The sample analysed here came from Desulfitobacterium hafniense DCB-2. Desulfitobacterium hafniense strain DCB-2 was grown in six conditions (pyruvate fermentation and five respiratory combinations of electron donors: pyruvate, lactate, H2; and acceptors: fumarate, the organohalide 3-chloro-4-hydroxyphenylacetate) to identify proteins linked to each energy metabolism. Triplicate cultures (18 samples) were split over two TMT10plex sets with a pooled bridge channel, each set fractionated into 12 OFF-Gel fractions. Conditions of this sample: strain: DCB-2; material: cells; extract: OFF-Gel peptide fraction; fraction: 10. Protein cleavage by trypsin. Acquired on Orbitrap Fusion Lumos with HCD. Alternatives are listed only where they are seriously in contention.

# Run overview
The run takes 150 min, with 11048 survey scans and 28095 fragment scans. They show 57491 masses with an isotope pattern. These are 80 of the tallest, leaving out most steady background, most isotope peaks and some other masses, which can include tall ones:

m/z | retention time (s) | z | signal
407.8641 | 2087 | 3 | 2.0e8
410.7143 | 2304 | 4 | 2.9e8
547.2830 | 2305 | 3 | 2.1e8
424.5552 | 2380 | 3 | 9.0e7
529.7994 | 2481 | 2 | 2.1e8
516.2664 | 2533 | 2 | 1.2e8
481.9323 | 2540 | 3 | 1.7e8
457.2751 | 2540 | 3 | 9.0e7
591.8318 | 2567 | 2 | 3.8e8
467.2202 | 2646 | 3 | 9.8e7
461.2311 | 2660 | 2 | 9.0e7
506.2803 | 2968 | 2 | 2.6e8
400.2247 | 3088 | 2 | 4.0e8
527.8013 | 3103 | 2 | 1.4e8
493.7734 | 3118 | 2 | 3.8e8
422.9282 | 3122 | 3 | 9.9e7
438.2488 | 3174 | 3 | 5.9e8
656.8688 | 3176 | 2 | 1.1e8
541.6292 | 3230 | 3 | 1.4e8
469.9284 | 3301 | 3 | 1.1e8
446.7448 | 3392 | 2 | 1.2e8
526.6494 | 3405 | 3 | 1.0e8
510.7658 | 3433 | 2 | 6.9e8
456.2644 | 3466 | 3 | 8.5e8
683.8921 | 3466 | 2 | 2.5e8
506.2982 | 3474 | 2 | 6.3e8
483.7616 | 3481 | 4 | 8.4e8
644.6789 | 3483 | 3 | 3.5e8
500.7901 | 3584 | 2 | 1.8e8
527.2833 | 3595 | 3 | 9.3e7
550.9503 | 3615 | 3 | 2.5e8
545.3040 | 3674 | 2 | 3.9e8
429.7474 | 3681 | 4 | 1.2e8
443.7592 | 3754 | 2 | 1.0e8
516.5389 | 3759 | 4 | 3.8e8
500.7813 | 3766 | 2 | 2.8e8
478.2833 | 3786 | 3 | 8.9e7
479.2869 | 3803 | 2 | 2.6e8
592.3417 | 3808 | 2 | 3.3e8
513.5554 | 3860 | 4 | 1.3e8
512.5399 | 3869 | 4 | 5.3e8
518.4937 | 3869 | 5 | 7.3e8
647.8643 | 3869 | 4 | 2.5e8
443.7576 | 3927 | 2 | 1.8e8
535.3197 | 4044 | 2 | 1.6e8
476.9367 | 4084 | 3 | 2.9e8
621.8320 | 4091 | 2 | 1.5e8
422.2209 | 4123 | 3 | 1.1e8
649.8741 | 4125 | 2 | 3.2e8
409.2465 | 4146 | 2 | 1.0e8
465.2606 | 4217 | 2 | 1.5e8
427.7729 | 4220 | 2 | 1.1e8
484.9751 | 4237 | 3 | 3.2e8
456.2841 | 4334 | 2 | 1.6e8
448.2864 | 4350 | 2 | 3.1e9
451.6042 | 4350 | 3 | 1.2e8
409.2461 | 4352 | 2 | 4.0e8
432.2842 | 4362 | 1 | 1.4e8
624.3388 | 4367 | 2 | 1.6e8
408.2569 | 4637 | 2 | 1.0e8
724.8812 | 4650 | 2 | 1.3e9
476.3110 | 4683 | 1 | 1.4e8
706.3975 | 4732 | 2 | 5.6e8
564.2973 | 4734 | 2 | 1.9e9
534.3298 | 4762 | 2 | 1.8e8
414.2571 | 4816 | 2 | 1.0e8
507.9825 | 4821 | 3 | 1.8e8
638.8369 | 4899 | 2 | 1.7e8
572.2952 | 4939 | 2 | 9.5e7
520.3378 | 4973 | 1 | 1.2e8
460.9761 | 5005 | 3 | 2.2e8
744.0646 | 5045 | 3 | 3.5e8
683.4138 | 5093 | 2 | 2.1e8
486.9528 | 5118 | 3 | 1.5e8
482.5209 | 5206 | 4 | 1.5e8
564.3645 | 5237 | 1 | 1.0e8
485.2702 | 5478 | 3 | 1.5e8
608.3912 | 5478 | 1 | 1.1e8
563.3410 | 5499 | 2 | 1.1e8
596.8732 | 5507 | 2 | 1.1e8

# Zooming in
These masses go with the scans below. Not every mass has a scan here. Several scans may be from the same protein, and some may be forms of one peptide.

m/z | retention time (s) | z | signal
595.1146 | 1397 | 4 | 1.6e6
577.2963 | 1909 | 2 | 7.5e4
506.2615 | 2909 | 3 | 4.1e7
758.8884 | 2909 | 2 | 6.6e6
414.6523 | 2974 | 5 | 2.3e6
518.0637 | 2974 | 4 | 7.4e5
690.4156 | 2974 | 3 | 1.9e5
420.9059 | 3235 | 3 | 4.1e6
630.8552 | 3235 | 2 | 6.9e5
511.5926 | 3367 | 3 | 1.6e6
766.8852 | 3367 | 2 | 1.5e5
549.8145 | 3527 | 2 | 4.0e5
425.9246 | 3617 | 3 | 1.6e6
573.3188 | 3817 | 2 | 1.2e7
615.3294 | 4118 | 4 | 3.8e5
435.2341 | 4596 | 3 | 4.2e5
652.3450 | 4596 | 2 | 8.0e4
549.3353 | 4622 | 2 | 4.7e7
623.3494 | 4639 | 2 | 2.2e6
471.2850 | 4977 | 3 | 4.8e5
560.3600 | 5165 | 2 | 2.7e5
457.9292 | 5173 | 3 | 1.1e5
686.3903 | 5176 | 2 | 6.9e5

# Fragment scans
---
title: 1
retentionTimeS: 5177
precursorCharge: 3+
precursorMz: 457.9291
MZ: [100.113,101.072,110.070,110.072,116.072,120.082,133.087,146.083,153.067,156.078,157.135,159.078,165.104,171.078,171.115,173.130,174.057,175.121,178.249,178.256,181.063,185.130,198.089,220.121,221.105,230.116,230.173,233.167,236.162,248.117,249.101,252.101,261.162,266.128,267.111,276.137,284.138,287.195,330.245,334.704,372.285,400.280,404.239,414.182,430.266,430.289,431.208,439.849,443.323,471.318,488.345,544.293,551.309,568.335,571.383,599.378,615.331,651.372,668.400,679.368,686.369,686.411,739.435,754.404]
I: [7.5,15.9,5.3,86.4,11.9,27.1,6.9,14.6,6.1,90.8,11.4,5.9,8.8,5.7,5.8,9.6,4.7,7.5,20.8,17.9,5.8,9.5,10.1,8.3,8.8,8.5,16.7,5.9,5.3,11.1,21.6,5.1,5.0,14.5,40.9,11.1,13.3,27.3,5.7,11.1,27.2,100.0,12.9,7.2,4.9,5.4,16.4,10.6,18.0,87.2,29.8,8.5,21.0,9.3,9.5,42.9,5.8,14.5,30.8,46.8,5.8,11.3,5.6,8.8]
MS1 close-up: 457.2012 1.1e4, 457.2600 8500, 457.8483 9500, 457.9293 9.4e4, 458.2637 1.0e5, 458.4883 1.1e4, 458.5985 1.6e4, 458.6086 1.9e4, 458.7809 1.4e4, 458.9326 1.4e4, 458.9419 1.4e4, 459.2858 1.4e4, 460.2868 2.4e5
ID: [TMT6plex]-GLAQSAALFQH
Assignment confidence: 99%
Assigned peaks: 101.072 = immonium Q, 110.072 = immonium H, 120.082 = immonium F, 156.078 = y1, 157.135 = internal LA-CO, 159.078 = internal SA, 185.130 = internal LA, 230.116 = internal SAA, 230.173 = whole tag, 233.167 = internal LF-CO, 261.162 = internal LF, 266.128 = y2-H2O, 267.111 = y2-NH3, 276.137 = internal FQ, 284.138 = y2, 287.195 = b1, 372.285 = a2, 400.280 = b2, 414.182 = y3-NH3, 431.208 = y3, 443.323 = a3, 471.318 = b3, 544.293 = y4, 571.383 = a4, 599.378 = b4, 615.331 = y5, 668.400 = b5-H2O, 686.369 = y6, 686.411 = b5, 739.435 = b6-H2O

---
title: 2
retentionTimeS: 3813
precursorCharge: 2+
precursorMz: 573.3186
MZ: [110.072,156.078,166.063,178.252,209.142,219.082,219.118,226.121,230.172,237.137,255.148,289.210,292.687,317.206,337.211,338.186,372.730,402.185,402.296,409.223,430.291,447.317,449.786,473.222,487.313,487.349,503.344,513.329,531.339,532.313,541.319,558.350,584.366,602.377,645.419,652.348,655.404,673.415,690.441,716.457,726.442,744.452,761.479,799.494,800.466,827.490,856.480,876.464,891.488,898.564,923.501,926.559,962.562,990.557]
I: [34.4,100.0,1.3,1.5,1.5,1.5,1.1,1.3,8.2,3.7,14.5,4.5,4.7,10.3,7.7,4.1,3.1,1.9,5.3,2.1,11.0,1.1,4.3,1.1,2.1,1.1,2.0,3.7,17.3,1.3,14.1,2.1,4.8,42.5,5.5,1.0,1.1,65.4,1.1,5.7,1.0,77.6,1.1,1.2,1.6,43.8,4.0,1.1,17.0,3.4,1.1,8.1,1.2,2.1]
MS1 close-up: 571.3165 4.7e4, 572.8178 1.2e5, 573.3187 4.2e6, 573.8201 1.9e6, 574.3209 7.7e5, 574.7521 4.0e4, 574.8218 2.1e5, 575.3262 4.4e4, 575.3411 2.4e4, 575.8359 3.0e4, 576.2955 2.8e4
ID: [TMT6plex]-SITAAAM[Oxidation]VH
Assignment confidence: 99%
Assigned peaks: 110.072 = immonium H, 156.078 = y1, 219.082 = internal AM[Oxidation], 230.172 = whole tag, 237.137 = y2-H2O, 255.148 = y2, 289.210 = a1, 317.206 = b1, 338.186 = y3-CH4SO, 402.185 = y3, 402.296 = a2, 409.223 = y4-CH4SO, 430.291 = b2, 473.222 = y4, 503.344 = a3, 513.329 = b3-H2O, 531.339 = b3, 541.319 = precursor-CH4SO++, 584.366 = b4-H2O, 602.377 = b4, 645.419 = a5, 652.348 = y7-CH4SO, 655.404 = b5-H2O, 673.415 = b5, 716.457 = a6, 726.442 = b6-H2O, 744.452 = b6, 827.490 = b7-CH4SO, 891.488 = b7, 926.559 = b8-CH4SO, 962.562 = a8, 990.557 = b8

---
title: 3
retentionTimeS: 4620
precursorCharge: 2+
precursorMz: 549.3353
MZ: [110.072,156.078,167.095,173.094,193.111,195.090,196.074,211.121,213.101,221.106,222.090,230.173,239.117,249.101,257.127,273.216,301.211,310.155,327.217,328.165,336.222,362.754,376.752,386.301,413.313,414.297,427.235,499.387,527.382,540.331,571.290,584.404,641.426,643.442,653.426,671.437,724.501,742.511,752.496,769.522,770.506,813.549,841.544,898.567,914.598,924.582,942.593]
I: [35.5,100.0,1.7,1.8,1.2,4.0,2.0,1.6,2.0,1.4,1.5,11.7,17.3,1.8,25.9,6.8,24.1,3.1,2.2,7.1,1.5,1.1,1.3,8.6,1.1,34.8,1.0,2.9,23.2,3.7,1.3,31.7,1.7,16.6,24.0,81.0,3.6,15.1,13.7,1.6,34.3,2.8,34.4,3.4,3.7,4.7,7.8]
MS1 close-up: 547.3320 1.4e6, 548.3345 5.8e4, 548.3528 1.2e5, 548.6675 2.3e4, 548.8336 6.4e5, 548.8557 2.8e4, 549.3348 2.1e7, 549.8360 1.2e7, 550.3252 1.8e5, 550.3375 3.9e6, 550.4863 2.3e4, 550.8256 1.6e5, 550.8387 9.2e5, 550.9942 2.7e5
ID: [TMT6plex]-AILGSVATH
Assignment confidence: 99%
Assigned peaks: 110.072 = immonium H, 156.078 = y1, 173.094 = internal AT, 230.173 = whole tag, 239.117 = y2-H2O, 257.127 = y2, 273.216 = a1, 301.211 = b1, 310.155 = y3-H2O, 328.165 = y3, 386.301 = a2, 414.297 = b2, 427.235 = y4, 499.387 = a3, 527.382 = b3, 540.331 = precursor-H2O++, 571.290 = y6, 584.404 = b4, 643.442 = a5, 653.426 = b5-H2O, 671.437 = b5, 742.511 = a6, 752.496 = b6-H2O, 770.506 = b6, 813.549 = a7, 841.544 = b7, 914.598 = a8, 924.582 = b8-H2O, 942.593 = b8

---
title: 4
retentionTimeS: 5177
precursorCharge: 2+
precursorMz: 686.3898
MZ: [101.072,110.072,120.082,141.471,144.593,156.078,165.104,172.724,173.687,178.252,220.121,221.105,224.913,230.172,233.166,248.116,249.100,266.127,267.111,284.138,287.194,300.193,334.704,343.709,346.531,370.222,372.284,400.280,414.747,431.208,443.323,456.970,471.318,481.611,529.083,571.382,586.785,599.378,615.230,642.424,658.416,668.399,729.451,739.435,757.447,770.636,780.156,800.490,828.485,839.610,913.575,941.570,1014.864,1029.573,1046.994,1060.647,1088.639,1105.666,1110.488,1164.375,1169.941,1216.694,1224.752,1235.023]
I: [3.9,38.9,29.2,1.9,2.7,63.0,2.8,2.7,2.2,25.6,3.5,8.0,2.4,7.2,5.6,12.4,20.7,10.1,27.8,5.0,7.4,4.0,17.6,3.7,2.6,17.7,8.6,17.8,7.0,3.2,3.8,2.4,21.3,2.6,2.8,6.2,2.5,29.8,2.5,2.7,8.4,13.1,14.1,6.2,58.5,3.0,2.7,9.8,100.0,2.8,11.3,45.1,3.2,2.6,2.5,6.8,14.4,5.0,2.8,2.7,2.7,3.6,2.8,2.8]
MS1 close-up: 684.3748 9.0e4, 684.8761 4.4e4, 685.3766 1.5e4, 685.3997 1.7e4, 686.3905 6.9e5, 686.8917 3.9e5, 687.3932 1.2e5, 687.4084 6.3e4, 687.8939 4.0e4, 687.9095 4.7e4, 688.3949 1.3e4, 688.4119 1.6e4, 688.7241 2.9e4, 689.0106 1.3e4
Same neutral mass as scan 1, at another charge and at about the same time. Recurring here: that scan's b1, b2, b3, b4, y1, y2 and y3.
ID: [TMT6plex]-GLAQSAALFQH
Assignment confidence: 99%
Assigned peaks: 101.072 = immonium Q, 110.072 = immonium H, 120.082 = immonium F, 156.078 = y1, 230.172 = whole tag, 266.127 = y2-H2O, 267.111 = y2-NH3, 284.138 = y2, 287.194 = b1, 372.284 = a2, 400.280 = b2, 431.208 = y3, 443.323 = a3, 471.318 = b3, 571.382 = a4, 599.378 = b4, 668.399 = b5-H2O, 729.451 = a6, 739.435 = b6-H2O, 757.447 = b6, 800.490 = a7, 828.485 = b7, 913.575 = a8, 941.570 = b8, 1060.647 = a9, 1088.639 = b9, 1216.694 = b10

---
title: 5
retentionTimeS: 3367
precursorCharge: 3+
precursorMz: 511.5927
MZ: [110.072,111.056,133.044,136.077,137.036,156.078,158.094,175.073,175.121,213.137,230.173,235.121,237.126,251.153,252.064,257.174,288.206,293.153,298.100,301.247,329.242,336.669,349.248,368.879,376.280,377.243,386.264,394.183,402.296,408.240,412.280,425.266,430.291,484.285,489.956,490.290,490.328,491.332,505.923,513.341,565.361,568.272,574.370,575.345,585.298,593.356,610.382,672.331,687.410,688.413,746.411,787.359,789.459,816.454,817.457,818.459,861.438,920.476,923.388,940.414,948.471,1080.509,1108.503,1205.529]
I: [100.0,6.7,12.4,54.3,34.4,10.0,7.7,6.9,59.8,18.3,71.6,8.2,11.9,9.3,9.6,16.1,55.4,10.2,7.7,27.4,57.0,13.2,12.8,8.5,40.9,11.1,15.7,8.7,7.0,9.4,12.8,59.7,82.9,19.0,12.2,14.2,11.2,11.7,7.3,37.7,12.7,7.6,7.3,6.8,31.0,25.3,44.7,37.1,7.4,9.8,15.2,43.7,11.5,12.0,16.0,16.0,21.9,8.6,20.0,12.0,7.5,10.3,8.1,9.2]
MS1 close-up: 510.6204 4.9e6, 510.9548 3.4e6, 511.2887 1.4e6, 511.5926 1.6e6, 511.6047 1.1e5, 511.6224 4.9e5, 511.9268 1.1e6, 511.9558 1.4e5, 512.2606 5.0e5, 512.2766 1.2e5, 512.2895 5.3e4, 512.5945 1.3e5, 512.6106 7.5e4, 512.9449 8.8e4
ID: [TMT6plex]-VTYH[Oxidation]DSC[Carbamidomethyl]HLR
Assignment confidence: 90%
Assigned peaks: 110.072 = immonium H, 133.044 = immonium C(cam), 136.077 = immonium Y, 158.094 = y1-NH3, 175.121 = y1, 213.137 = y3++, 230.173 = whole tag, 251.153 = internal HL, 288.206 = y2, 293.153 = y4++, 298.100 = internal C[Carbamidomethyl]H, 301.247 = a1, 329.242 = b1, 336.669 = y5++, 394.183 = y6++, 402.296 = a2, 408.240 = y3-NH3, 412.280 = b2-H2O, 425.266 = y3, 430.291 = b2, 565.361 = a3, 568.272 = y4-NH3, 575.345 = b3-H2O, 585.298 = y4, 593.356 = b3, 672.331 = y5, 746.411 = b4, 787.359 = y6, 861.438 = b5, 920.476 = a6, 923.388 = y7-NH3, 940.414 = y7, 948.471 = b6, 1080.509 = a7, 1108.503 = b7

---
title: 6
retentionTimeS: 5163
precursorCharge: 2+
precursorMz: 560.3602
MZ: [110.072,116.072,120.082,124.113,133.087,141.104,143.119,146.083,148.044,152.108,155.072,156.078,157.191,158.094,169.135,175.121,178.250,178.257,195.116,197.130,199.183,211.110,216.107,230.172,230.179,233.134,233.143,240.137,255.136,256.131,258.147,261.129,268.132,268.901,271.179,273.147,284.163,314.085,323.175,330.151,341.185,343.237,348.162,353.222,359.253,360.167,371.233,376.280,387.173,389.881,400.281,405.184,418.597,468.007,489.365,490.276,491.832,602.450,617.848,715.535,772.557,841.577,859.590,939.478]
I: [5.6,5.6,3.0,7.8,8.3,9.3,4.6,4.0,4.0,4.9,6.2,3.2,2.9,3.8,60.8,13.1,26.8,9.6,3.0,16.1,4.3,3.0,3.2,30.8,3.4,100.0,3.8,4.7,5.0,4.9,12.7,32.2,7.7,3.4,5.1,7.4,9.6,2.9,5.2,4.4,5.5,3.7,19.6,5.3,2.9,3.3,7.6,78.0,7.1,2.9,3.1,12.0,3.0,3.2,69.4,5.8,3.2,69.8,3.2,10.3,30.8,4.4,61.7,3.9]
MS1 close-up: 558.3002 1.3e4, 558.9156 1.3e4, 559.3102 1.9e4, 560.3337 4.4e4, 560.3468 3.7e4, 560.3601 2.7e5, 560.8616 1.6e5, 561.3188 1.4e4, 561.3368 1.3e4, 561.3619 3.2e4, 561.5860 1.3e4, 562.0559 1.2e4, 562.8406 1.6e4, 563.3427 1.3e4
ID: M[Oxidation]ISGILLK[TMT6plex]
Assignment confidence: 99%
Assigned peaks: 197.130 = b2-CH4SO, 230.172 = whole tag, 233.134 = a2, 240.137 = internal ISG-H2O, 258.147 = internal ISG, 261.129 = b2, 284.163 = b3-CH4SO, 330.151 = b3-H2O, 341.185 = b4-CH4SO, 348.162 = b3, 359.253 = y1-NH3, 371.233 = internal ISGI, 376.280 = y1, 387.173 = b4-H2O, 405.184 = b4, 489.365 = y2, 602.450 = y3, 715.535 = y4, 772.557 = y5, 841.577 = y6-H2O, 859.590 = y6

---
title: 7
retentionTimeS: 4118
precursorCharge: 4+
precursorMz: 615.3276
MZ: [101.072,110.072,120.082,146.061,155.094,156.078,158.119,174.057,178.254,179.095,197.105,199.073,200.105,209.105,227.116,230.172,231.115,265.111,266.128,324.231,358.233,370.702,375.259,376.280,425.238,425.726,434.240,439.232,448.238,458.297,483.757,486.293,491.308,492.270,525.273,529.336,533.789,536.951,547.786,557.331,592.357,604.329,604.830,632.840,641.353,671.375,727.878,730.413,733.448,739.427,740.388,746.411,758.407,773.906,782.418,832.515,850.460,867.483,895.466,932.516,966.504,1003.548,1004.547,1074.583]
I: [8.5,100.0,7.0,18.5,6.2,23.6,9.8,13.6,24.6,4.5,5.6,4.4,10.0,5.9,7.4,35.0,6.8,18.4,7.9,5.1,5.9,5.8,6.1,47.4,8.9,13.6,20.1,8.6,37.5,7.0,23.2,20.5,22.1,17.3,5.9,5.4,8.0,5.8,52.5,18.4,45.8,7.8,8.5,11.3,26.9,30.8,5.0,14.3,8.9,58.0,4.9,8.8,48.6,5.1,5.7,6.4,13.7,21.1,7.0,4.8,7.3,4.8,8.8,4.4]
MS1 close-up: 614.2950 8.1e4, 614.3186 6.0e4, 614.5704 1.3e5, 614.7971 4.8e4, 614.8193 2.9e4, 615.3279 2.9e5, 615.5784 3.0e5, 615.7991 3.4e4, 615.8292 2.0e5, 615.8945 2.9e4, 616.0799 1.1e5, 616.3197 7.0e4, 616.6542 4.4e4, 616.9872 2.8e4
ID: [TMT6plex]-AGQANSHAQIGW[Trp->Kynurenin]HQFTDK[TMT6plex]
Assignment confidence: 90%
Assigned peaks: 101.072 = immonium Q, 110.072 = immonium H, 120.082 = immonium F, 200.105 = internal QA, 209.105 = internal HA, 230.172 = whole tag, 266.128 = internal HQ, 358.233 = b2, 376.280 = y1, 425.238 = y5-H2O++, 439.232 = b7-H2O++, 448.238 = b7++, 458.297 = a3, 483.757 = b8++, 486.293 = b3, 491.308 = y2, 529.336 = a4, 547.786 = b9++, 557.331 = b4, 592.357 = y3, 604.329 = b10++, 604.830 = b10++ M+1, 632.840 = b11++, 671.375 = b5, 727.878 = b12++, 730.413 = a6, 739.427 = y4, 758.407 = b6, 773.906 = y11-NH3++, 782.418 = y11++, 850.460 = y5-NH3, 867.483 = y5, 895.466 = b7, 966.504 = b8, 1004.547 = y6

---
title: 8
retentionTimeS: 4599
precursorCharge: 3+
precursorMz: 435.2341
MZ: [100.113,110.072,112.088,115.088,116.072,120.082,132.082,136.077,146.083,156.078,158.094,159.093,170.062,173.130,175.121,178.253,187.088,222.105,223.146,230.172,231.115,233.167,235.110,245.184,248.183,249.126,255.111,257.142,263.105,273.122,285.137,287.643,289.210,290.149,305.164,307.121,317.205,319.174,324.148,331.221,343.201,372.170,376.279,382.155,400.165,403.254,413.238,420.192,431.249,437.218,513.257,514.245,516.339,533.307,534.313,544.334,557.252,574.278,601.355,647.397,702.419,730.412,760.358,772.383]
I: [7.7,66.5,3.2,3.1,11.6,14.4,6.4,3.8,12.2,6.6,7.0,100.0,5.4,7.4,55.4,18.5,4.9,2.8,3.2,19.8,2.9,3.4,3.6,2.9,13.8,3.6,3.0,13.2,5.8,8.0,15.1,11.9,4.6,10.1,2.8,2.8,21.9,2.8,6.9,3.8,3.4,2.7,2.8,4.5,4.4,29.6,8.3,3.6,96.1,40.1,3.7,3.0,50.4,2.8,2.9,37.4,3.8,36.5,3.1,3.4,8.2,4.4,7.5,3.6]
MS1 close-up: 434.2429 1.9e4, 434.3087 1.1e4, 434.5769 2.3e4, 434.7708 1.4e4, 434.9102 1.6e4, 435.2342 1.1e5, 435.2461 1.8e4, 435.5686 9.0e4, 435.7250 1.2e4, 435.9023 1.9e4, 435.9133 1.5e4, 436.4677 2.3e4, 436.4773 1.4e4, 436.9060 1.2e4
ID: [TMT6plex]-SNLWHFDR
Assignment confidence: 99%
Assigned peaks: 110.072 = immonium H, 112.088 = immonium R-NH3, 120.082 = immonium F, 158.094 = y1-NH3, 159.093 = immonium W, 175.121 = y1, 230.172 = whole tag, 235.110 = internal FD-CO, 257.142 = internal HF-CO, 263.105 = internal FD, 273.122 = y2-NH3, 285.137 = internal HF, 287.643 = y4++, 289.210 = a1, 290.149 = y2, 317.205 = b1, 324.148 = internal WH, 372.170 = y5-NH3++, 400.165 = internal HFD, 403.254 = a2, 413.238 = b2-H2O, 420.192 = y3-NH3, 431.249 = b2, 437.218 = y3, 516.339 = a3, 544.334 = b3, 557.252 = y4-NH3, 574.278 = y4, 702.419 = a4, 730.412 = b4, 760.358 = y5

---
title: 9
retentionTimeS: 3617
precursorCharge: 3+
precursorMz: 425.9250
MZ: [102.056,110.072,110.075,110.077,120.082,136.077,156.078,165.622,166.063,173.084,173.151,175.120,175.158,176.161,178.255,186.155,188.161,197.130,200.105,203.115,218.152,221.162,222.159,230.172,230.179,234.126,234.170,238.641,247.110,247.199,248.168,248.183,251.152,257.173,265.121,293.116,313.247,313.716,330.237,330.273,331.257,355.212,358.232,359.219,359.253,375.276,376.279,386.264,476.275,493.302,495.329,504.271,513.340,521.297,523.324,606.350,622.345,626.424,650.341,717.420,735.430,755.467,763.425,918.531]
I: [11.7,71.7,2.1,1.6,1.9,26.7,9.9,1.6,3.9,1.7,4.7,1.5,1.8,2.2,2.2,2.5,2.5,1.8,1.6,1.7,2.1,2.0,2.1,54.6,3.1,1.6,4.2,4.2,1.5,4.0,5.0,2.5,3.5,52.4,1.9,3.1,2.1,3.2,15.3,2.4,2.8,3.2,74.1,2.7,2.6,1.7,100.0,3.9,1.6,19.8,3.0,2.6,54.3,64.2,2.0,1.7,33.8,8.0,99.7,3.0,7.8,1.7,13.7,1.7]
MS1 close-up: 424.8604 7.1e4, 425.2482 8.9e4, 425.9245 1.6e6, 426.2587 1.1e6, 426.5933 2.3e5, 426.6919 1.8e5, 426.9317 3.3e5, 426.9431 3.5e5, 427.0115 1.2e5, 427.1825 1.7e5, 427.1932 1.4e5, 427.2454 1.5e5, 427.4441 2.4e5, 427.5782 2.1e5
ID: [TMT6plex]-AYGELHK[TMT6plex]
Assignment confidence: 60%
Assigned peaks: 102.056 = immonium E, 110.072 = immonium H, 136.077 = immonium Y, 230.172 = whole tag, 251.152 = internal LH, 257.173 = y2++, 313.716 = y3++, 359.253 = y1-NH3, 376.279 = y1, 493.302 = a3, 495.329 = y2-H2O, 513.340 = y2, 521.297 = b3, 622.345 = a4, 626.424 = y3, 650.341 = b4, 735.430 = a5, 755.467 = y4, 763.425 = b5

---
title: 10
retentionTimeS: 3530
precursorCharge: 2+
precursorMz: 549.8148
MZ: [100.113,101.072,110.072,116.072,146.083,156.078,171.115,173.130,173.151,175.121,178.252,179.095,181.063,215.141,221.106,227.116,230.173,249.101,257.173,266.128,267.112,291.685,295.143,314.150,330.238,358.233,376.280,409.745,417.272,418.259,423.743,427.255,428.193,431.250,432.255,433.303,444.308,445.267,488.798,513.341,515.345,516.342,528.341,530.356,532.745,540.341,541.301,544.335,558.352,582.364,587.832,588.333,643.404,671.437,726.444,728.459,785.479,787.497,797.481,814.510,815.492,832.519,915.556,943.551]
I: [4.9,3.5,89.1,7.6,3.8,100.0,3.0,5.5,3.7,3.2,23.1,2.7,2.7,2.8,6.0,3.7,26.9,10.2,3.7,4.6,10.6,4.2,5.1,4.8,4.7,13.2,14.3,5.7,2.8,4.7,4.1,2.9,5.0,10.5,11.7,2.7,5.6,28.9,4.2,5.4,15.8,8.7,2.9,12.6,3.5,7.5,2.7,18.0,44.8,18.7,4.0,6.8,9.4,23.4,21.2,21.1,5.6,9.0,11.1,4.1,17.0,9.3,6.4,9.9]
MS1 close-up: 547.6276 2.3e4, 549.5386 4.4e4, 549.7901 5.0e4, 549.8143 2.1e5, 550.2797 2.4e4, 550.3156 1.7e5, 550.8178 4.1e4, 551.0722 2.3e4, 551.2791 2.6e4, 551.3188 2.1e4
ID: [TMT6plex]-QSIIGSQH
Assignment confidence: 99%
Assigned peaks: 101.072 = immonium Q, 110.072 = immonium H, 156.078 = y1, 171.115 = internal IG, 230.173 = whole tag, 266.128 = y2-H2O, 267.112 = y2-NH3, 330.238 = a1, 358.233 = b1, 417.272 = a2, 427.255 = b2-H2O, 428.193 = y4, 445.267 = b2, 530.356 = a3, 540.341 = b3-H2O, 541.301 = precursor-NH3++, 558.352 = b3, 671.437 = b4, 728.459 = b5, 787.497 = a6, 797.481 = b6-H2O, 815.492 = b6, 915.556 = a7, 943.551 = b7

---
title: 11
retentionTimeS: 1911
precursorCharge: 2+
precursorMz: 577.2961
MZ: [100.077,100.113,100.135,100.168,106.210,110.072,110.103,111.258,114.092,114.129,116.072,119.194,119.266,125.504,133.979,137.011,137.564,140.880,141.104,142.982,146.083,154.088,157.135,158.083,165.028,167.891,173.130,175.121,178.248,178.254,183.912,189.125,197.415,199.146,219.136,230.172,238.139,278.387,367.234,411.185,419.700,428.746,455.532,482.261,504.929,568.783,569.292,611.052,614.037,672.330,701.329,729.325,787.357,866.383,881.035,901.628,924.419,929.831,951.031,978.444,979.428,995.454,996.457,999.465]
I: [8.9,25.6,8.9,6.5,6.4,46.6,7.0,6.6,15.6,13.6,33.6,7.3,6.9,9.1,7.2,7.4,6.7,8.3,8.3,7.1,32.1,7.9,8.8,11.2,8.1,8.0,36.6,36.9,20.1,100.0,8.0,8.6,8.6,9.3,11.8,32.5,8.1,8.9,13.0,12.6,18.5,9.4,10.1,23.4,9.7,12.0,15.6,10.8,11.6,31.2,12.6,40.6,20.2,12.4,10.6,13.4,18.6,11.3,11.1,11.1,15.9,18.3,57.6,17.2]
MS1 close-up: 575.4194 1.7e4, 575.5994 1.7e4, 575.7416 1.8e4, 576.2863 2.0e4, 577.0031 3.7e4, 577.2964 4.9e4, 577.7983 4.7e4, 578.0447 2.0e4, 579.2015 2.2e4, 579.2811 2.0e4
Against scan 5, the neutral mass is about 379.18 Da lighter. The peaks in common include that scan's y1, y5 and y6. Shifted by that mass: that scan's b4 to 367.234 (b1 here), b5 to 482.261 (b2 here), b6 to 569.292 (b3 here), b7 to 729.325 (b4 here).
ID: [TMT6plex]-HDSC[Carbamidomethyl]HLR
Assignment confidence: 98%
Assigned peaks: 110.072 = immonium H, 175.121 = y1, 230.172 = whole tag, 367.234 = b1, 411.185 = internal C[Carbamidomethyl]HL, 482.261 = b2, 568.783 = precursor-NH3++, 569.292 = b3, 672.330 = y5, 701.329 = a4, 729.325 = b4, 787.357 = y6, 866.383 = b5

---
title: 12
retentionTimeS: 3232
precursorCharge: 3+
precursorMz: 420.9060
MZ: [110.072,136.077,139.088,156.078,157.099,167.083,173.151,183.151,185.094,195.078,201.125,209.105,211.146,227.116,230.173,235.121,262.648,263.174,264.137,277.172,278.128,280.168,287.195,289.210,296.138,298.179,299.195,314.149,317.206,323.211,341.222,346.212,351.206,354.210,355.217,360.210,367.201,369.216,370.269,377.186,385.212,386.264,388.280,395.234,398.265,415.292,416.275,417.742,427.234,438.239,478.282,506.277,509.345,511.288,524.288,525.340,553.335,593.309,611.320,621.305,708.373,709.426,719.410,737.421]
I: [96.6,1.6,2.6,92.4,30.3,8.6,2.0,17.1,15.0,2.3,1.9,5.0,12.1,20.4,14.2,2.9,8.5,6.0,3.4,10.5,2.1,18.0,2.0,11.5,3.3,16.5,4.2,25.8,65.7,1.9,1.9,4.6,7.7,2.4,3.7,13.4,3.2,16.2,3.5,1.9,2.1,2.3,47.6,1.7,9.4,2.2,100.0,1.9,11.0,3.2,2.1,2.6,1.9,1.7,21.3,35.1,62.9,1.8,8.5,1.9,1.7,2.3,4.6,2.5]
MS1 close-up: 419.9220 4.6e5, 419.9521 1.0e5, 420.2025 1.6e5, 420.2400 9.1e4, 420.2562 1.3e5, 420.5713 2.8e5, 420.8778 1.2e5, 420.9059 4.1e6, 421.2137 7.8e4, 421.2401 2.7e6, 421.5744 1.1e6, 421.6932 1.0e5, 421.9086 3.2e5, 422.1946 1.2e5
ID: [TMT6plex]-SVHPSPLSAH
Assignment confidence: 99%
Assigned peaks: 110.072 = immonium H, 156.078 = y1, 157.099 = internal PS-CO, 167.083 = internal PS-H2O, 183.151 = internal PL-CO, 185.094 = internal PS, 201.125 = internal LS, 209.105 = y2-H2O, 211.146 = internal PL, 227.116 = y2, 230.173 = whole tag, 235.121 = internal HP, 262.648 = y5++, 277.172 = b3++, 280.168 = internal SPL-H2O, 289.210 = a1, 296.138 = y3-H2O, 298.179 = internal SPL, 314.149 = y3, 317.206 = b1, 360.210 = b5-H2O++, 369.216 = b5++, 385.212 = internal SPLS, 388.280 = a2, 395.234 = internal PSPL, 398.265 = b2-H2O, 416.275 = b2, 417.742 = b6++, 427.234 = y4, 506.277 = y5-H2O, 524.288 = y5, 525.340 = a3, 553.335 = b3, 593.309 = y6-H2O, 611.320 = y6, 708.373 = y7, 709.426 = a5, 719.410 = b5-H2O, 737.421 = b5

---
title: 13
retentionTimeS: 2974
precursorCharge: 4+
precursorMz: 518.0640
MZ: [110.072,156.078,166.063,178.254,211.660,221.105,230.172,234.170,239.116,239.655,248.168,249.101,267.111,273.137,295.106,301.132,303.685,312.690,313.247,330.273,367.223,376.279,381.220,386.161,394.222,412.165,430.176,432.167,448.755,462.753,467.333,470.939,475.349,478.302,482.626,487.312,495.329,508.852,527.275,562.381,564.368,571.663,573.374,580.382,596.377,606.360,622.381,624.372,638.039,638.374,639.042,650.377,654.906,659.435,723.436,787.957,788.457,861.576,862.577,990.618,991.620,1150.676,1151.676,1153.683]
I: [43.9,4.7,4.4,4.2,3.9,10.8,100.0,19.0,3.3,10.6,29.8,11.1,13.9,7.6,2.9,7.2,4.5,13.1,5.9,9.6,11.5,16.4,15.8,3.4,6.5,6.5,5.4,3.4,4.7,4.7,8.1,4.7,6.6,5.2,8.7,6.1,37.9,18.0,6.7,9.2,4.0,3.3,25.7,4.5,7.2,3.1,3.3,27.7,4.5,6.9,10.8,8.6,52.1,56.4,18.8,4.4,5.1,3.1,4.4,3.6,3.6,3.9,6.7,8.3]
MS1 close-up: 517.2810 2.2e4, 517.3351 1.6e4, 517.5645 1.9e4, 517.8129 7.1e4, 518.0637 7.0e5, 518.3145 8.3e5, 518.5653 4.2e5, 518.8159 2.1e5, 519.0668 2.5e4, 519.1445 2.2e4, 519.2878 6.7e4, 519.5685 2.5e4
ID: K[TMT6plex]HEHYEK[TMT6plex]PSVK[TMT6plex]
Assignment confidence: 98%
Assigned peaks: 110.072 = immonium H, 230.172 = whole tag, 239.116 = internal HE-CO, 239.655 = b2-NH3++, 248.168 = b2++, 249.101 = internal HE-H2O, 267.111 = internal HE, 273.137 = internal HY-CO, 301.132 = internal HY, 303.685 = b3-H2O++, 312.690 = b3++, 330.273 = a1, 376.279 = y1, 381.220 = b4++, 412.165 = internal EHY-H2O, 430.176 = internal EHY, 462.753 = b5++, 467.333 = a2, 470.939 = b7+++, 475.349 = y2, 478.302 = b2-NH3, 482.626 = y8+++, 487.312 = internal EK[TMT6plex], 495.329 = b2, 508.852 = y5++, 527.275 = b6++, 562.381 = y3, 564.368 = y6-H2O++, 573.374 = y6++, 596.377 = a3, 606.360 = b3-H2O, 624.372 = b3, 650.377 = internal YEK[TMT6plex], 654.906 = y7++, 659.435 = y4, 723.436 = y8++, 787.957 = y9++, 788.457 = y9++ M+1

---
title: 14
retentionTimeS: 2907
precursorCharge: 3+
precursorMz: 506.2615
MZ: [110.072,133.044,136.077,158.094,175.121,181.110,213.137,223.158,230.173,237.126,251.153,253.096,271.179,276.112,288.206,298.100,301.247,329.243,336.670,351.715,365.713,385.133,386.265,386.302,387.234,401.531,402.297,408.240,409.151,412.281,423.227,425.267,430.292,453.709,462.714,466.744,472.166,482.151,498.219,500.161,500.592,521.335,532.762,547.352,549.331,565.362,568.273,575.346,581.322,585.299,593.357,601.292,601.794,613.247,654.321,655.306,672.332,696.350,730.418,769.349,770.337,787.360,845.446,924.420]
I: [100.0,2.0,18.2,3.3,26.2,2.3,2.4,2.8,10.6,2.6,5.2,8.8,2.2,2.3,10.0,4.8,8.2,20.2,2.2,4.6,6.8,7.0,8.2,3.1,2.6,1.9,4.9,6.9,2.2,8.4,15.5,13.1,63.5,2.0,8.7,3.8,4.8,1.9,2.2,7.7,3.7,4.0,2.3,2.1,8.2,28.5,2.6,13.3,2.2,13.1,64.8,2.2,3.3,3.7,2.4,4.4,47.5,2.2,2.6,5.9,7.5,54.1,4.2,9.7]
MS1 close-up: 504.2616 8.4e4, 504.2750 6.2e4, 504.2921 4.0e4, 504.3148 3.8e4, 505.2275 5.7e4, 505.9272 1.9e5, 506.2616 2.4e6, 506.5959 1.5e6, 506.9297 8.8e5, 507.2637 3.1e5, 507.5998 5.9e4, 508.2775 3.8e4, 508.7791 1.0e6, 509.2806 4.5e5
Compared with scan 5, this peptide measures about 15.99 Da lighter. Recurring here: that scan's y1, y2, y3, y3++, y4, y5, y5++ and y6. Moved by the same mass: that scan's b4 to 730.418, b5 to 845.446, y7 to 924.420.
ID: [TMT6plex]-VTYHDSC[Carbamidomethyl]HLR
Assignment confidence: 99%
Assigned peaks: 110.072 = immonium H, 133.044 = immonium C(cam), 136.077 = immonium Y, 158.094 = y1-NH3, 175.121 = y1, 213.137 = y3++, 223.158 = internal HL-CO, 230.173 = whole tag, 251.153 = internal HL, 253.096 = internal HD, 271.179 = y2-NH3, 288.206 = y2, 298.100 = internal C[Carbamidomethyl]H, 301.247 = a1, 329.243 = b1, 336.670 = y5++, 365.713 = b4++, 385.133 = internal SC[Carbamidomethyl]H, 402.297 = a2, 408.240 = y3-NH3, 412.281 = b2-H2O, 423.227 = b5++, 425.267 = y3, 430.292 = b2, 453.709 = y7-H2O++, 462.714 = y7++, 466.744 = b6++, 498.219 = internal SC[Carbamidomethyl]HL, 500.161 = internal HDSC[Carbamidomethyl], 565.362 = a3, 568.273 = y4-NH3, 575.346 = b3-H2O, 585.299 = y4, 593.357 = b3, 654.321 = y5-H2O, 655.306 = y5-NH3, 672.332 = y5, 730.418 = b4, 769.349 = y6-H2O, 770.337 = y6-NH3, 787.360 = y6, 845.446 = b5, 924.420 = y7

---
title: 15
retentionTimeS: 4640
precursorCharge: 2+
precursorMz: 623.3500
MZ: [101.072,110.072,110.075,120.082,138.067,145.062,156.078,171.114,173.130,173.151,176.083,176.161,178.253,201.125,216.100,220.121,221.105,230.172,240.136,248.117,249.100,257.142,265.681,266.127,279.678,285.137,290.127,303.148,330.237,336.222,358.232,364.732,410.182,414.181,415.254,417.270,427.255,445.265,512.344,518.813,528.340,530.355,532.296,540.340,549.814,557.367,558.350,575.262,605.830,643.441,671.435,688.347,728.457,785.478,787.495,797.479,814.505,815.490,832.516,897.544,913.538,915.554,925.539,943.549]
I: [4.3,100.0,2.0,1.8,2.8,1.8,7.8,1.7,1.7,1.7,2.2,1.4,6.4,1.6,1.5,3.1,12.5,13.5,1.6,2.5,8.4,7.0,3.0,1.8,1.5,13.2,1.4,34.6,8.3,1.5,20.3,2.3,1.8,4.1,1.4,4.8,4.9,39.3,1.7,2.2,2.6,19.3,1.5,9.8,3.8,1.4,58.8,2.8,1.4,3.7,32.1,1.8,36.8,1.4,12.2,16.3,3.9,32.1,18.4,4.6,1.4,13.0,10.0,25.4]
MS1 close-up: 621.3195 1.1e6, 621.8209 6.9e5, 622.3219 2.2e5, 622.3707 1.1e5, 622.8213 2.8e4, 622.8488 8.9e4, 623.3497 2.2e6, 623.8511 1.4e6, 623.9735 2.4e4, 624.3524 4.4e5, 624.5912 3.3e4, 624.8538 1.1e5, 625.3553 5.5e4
Against scan 10, the neutral mass is about 147.07 Da heavier. Shared peaks include that scan's b1, b2, b3, b4, b5, b6 and b7. Moved by the same mass: that scan's y1 to 303.148 (y2 here), y4 to 575.262 (y5 here).
ID: [TMT6plex]-QSIIGSQHF
Assignment confidence: 99%
Assigned peaks: 101.072 = immonium Q, 110.072 = immonium H, 120.082 = immonium F, 145.062 = internal GS, 171.114 = internal IG, 173.130 = internal SI-CO, 201.125 = internal SI, 216.100 = internal SQ, 230.172 = whole tag, 266.127 = internal QH, 285.137 = y2-H2O, 303.148 = y2, 330.237 = a1, 358.232 = b1, 410.182 = internal GSQH, 414.181 = y3-NH3, 417.270 = a2, 427.255 = b2-H2O, 445.265 = b2, 530.355 = a3, 532.296 = b8-NH3++, 540.340 = b3-H2O, 558.350 = b3, 575.262 = y5, 643.441 = a4, 671.435 = b4, 688.347 = y6, 728.457 = b5, 787.495 = a6, 797.479 = b6-H2O, 815.490 = b6, 915.554 = a7, 925.539 = b7-H2O, 943.549 = b7

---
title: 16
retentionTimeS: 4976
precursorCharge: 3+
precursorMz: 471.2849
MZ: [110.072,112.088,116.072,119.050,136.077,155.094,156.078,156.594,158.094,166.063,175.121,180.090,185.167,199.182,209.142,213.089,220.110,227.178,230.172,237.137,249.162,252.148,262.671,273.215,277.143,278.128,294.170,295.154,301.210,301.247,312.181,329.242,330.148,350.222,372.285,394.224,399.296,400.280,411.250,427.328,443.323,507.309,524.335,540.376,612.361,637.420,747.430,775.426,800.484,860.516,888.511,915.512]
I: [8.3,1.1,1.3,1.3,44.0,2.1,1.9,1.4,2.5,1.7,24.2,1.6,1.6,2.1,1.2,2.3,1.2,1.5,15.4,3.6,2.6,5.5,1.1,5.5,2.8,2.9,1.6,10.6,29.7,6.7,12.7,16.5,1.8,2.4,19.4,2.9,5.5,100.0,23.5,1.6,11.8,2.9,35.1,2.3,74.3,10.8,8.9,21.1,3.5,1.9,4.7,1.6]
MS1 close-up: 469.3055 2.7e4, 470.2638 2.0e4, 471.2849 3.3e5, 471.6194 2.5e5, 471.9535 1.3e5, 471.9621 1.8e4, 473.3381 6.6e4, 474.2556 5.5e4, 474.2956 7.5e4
ID: [TMT6plex]-VAPDYLLVHR
Assignment confidence: 99%
Assigned peaks: 110.072 = immonium H, 112.088 = immonium R-NH3, 136.077 = immonium Y, 156.594 = y2++, 158.094 = y1-NH3, 175.121 = y1, 199.182 = internal LL-CO, 209.142 = internal VH-CO, 213.089 = internal PD, 227.178 = internal LL, 230.172 = whole tag, 237.137 = internal VH, 262.671 = y4++, 294.170 = y2-H2O, 295.154 = y2-NH3, 301.247 = a1, 312.181 = y2, 329.242 = b1, 350.222 = internal LVH, 372.285 = a2, 394.224 = y3-NH3, 400.280 = b2, 411.250 = y3, 507.309 = y4-NH3, 524.335 = y4, 612.361 = b4, 637.420 = y5, 747.430 = a5, 775.426 = b5, 800.484 = y6, 860.516 = a6, 888.511 = b6, 915.512 = y7

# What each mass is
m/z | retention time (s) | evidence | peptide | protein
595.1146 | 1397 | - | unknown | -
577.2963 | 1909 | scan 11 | [TMT6plex]-HDSC[Carbamidomethyl]HLR | 4Fe-4S ferredoxin-type domain-containing protein (B8G045)
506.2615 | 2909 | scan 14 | [TMT6plex]-VTYHDSC[Carbamidomethyl]HLR | 4Fe-4S ferredoxin-type domain-containing protein (B8G045)
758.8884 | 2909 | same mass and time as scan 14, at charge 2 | [TMT6plex]-VTYHDSC[Carbamidomethyl]HLR | 4Fe-4S ferredoxin-type domain-containing protein (B8G045)
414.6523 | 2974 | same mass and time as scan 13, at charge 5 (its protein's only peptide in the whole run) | K[TMT6plex]HEHYEK[TMT6plex]PSVK[TMT6plex] | rpsU (rests on one peptide)
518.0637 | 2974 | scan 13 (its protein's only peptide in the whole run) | K[TMT6plex]HEHYEK[TMT6plex]PSVK[TMT6plex] | rpsU (rests on one peptide)
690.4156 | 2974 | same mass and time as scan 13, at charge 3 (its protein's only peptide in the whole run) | K[TMT6plex]HEHYEK[TMT6plex]PSVK[TMT6plex] | rpsU (rests on one peptide)
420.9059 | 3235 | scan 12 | [TMT6plex]-SVHPSPLSAH | ung
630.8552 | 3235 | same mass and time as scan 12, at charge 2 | [TMT6plex]-SVHPSPLSAH | ung
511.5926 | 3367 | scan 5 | [TMT6plex]-VTYH[Oxidation]DSC[Carbamidomethyl]HLR | 4Fe-4S ferredoxin-type domain-containing protein (B8G045)
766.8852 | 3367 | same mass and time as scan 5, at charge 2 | [TMT6plex]-VTYH[Oxidation]DSC[Carbamidomethyl]HLR | 4Fe-4S ferredoxin-type domain-containing protein (B8G045)
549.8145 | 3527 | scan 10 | [TMT6plex]-QSIIGSQH | ung
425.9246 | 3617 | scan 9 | [TMT6plex]-AYGELHK[TMT6plex] (uncertain) | -
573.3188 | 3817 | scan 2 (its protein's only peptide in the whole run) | [TMT6plex]-SITAAAM[Oxidation]VH | CO dehydrogenase/acetyl-CoA synthase delta subunit, TIM barrel (B8FX98) (rests on one peptide)
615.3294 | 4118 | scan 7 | [TMT6plex]-AGQANSHAQIGW[Trp->Kynurenin]HQFTDK[TMT6plex] | ung
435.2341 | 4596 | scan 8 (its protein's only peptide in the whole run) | [TMT6plex]-SNLWHFDR | Nitrilase/cyanide hydratase and apolipoprotein N-acyltransferase (B8FQF6) (rests on one peptide)
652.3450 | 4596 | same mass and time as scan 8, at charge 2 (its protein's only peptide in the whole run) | [TMT6plex]-SNLWHFDR | Nitrilase/cyanide hydratase and apolipoprotein N-acyltransferase (B8FQF6) (rests on one peptide)
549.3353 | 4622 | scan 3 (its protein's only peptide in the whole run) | [TMT6plex]-AILGSVATH | UspA domain protein (B8FX47) (rests on one peptide)
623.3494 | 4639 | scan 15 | [TMT6plex]-QSIIGSQHF | ung
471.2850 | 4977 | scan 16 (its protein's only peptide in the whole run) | [TMT6plex]-VAPDYLLVHR | Aldehyde dehydrogenase (B8FSK4) (rests on one peptide)
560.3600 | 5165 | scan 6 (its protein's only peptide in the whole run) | M[Oxidation]ISGILLK[TMT6plex] | rsgA (rests on one peptide)
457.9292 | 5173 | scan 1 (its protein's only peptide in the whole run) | [TMT6plex]-GLAQSAALFQH | N(6)-L-threonylcarbamoyladenine synthase (B8FQ60) (rests on one peptide)
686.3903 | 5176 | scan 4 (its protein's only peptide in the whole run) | [TMT6plex]-GLAQSAALFQH | N(6)-L-threonylcarbamoyladenine synthase (B8FQ60) (rests on one peptide)

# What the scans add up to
- Scans 5, 11 and 14: 2 peptides of 4Fe-4S ferredoxin-type domain-containing protein (Dhaf_3083, B8G045). These scans cover residues 605-614 of its 717 residues.
- Scans 7, 10, 12 and 15: 4 peptides of Uracil-DNA glycosylase (ung, B8FSV8). These scans cover residues 129-146, 171-179 and 183-192 of its 223 residues.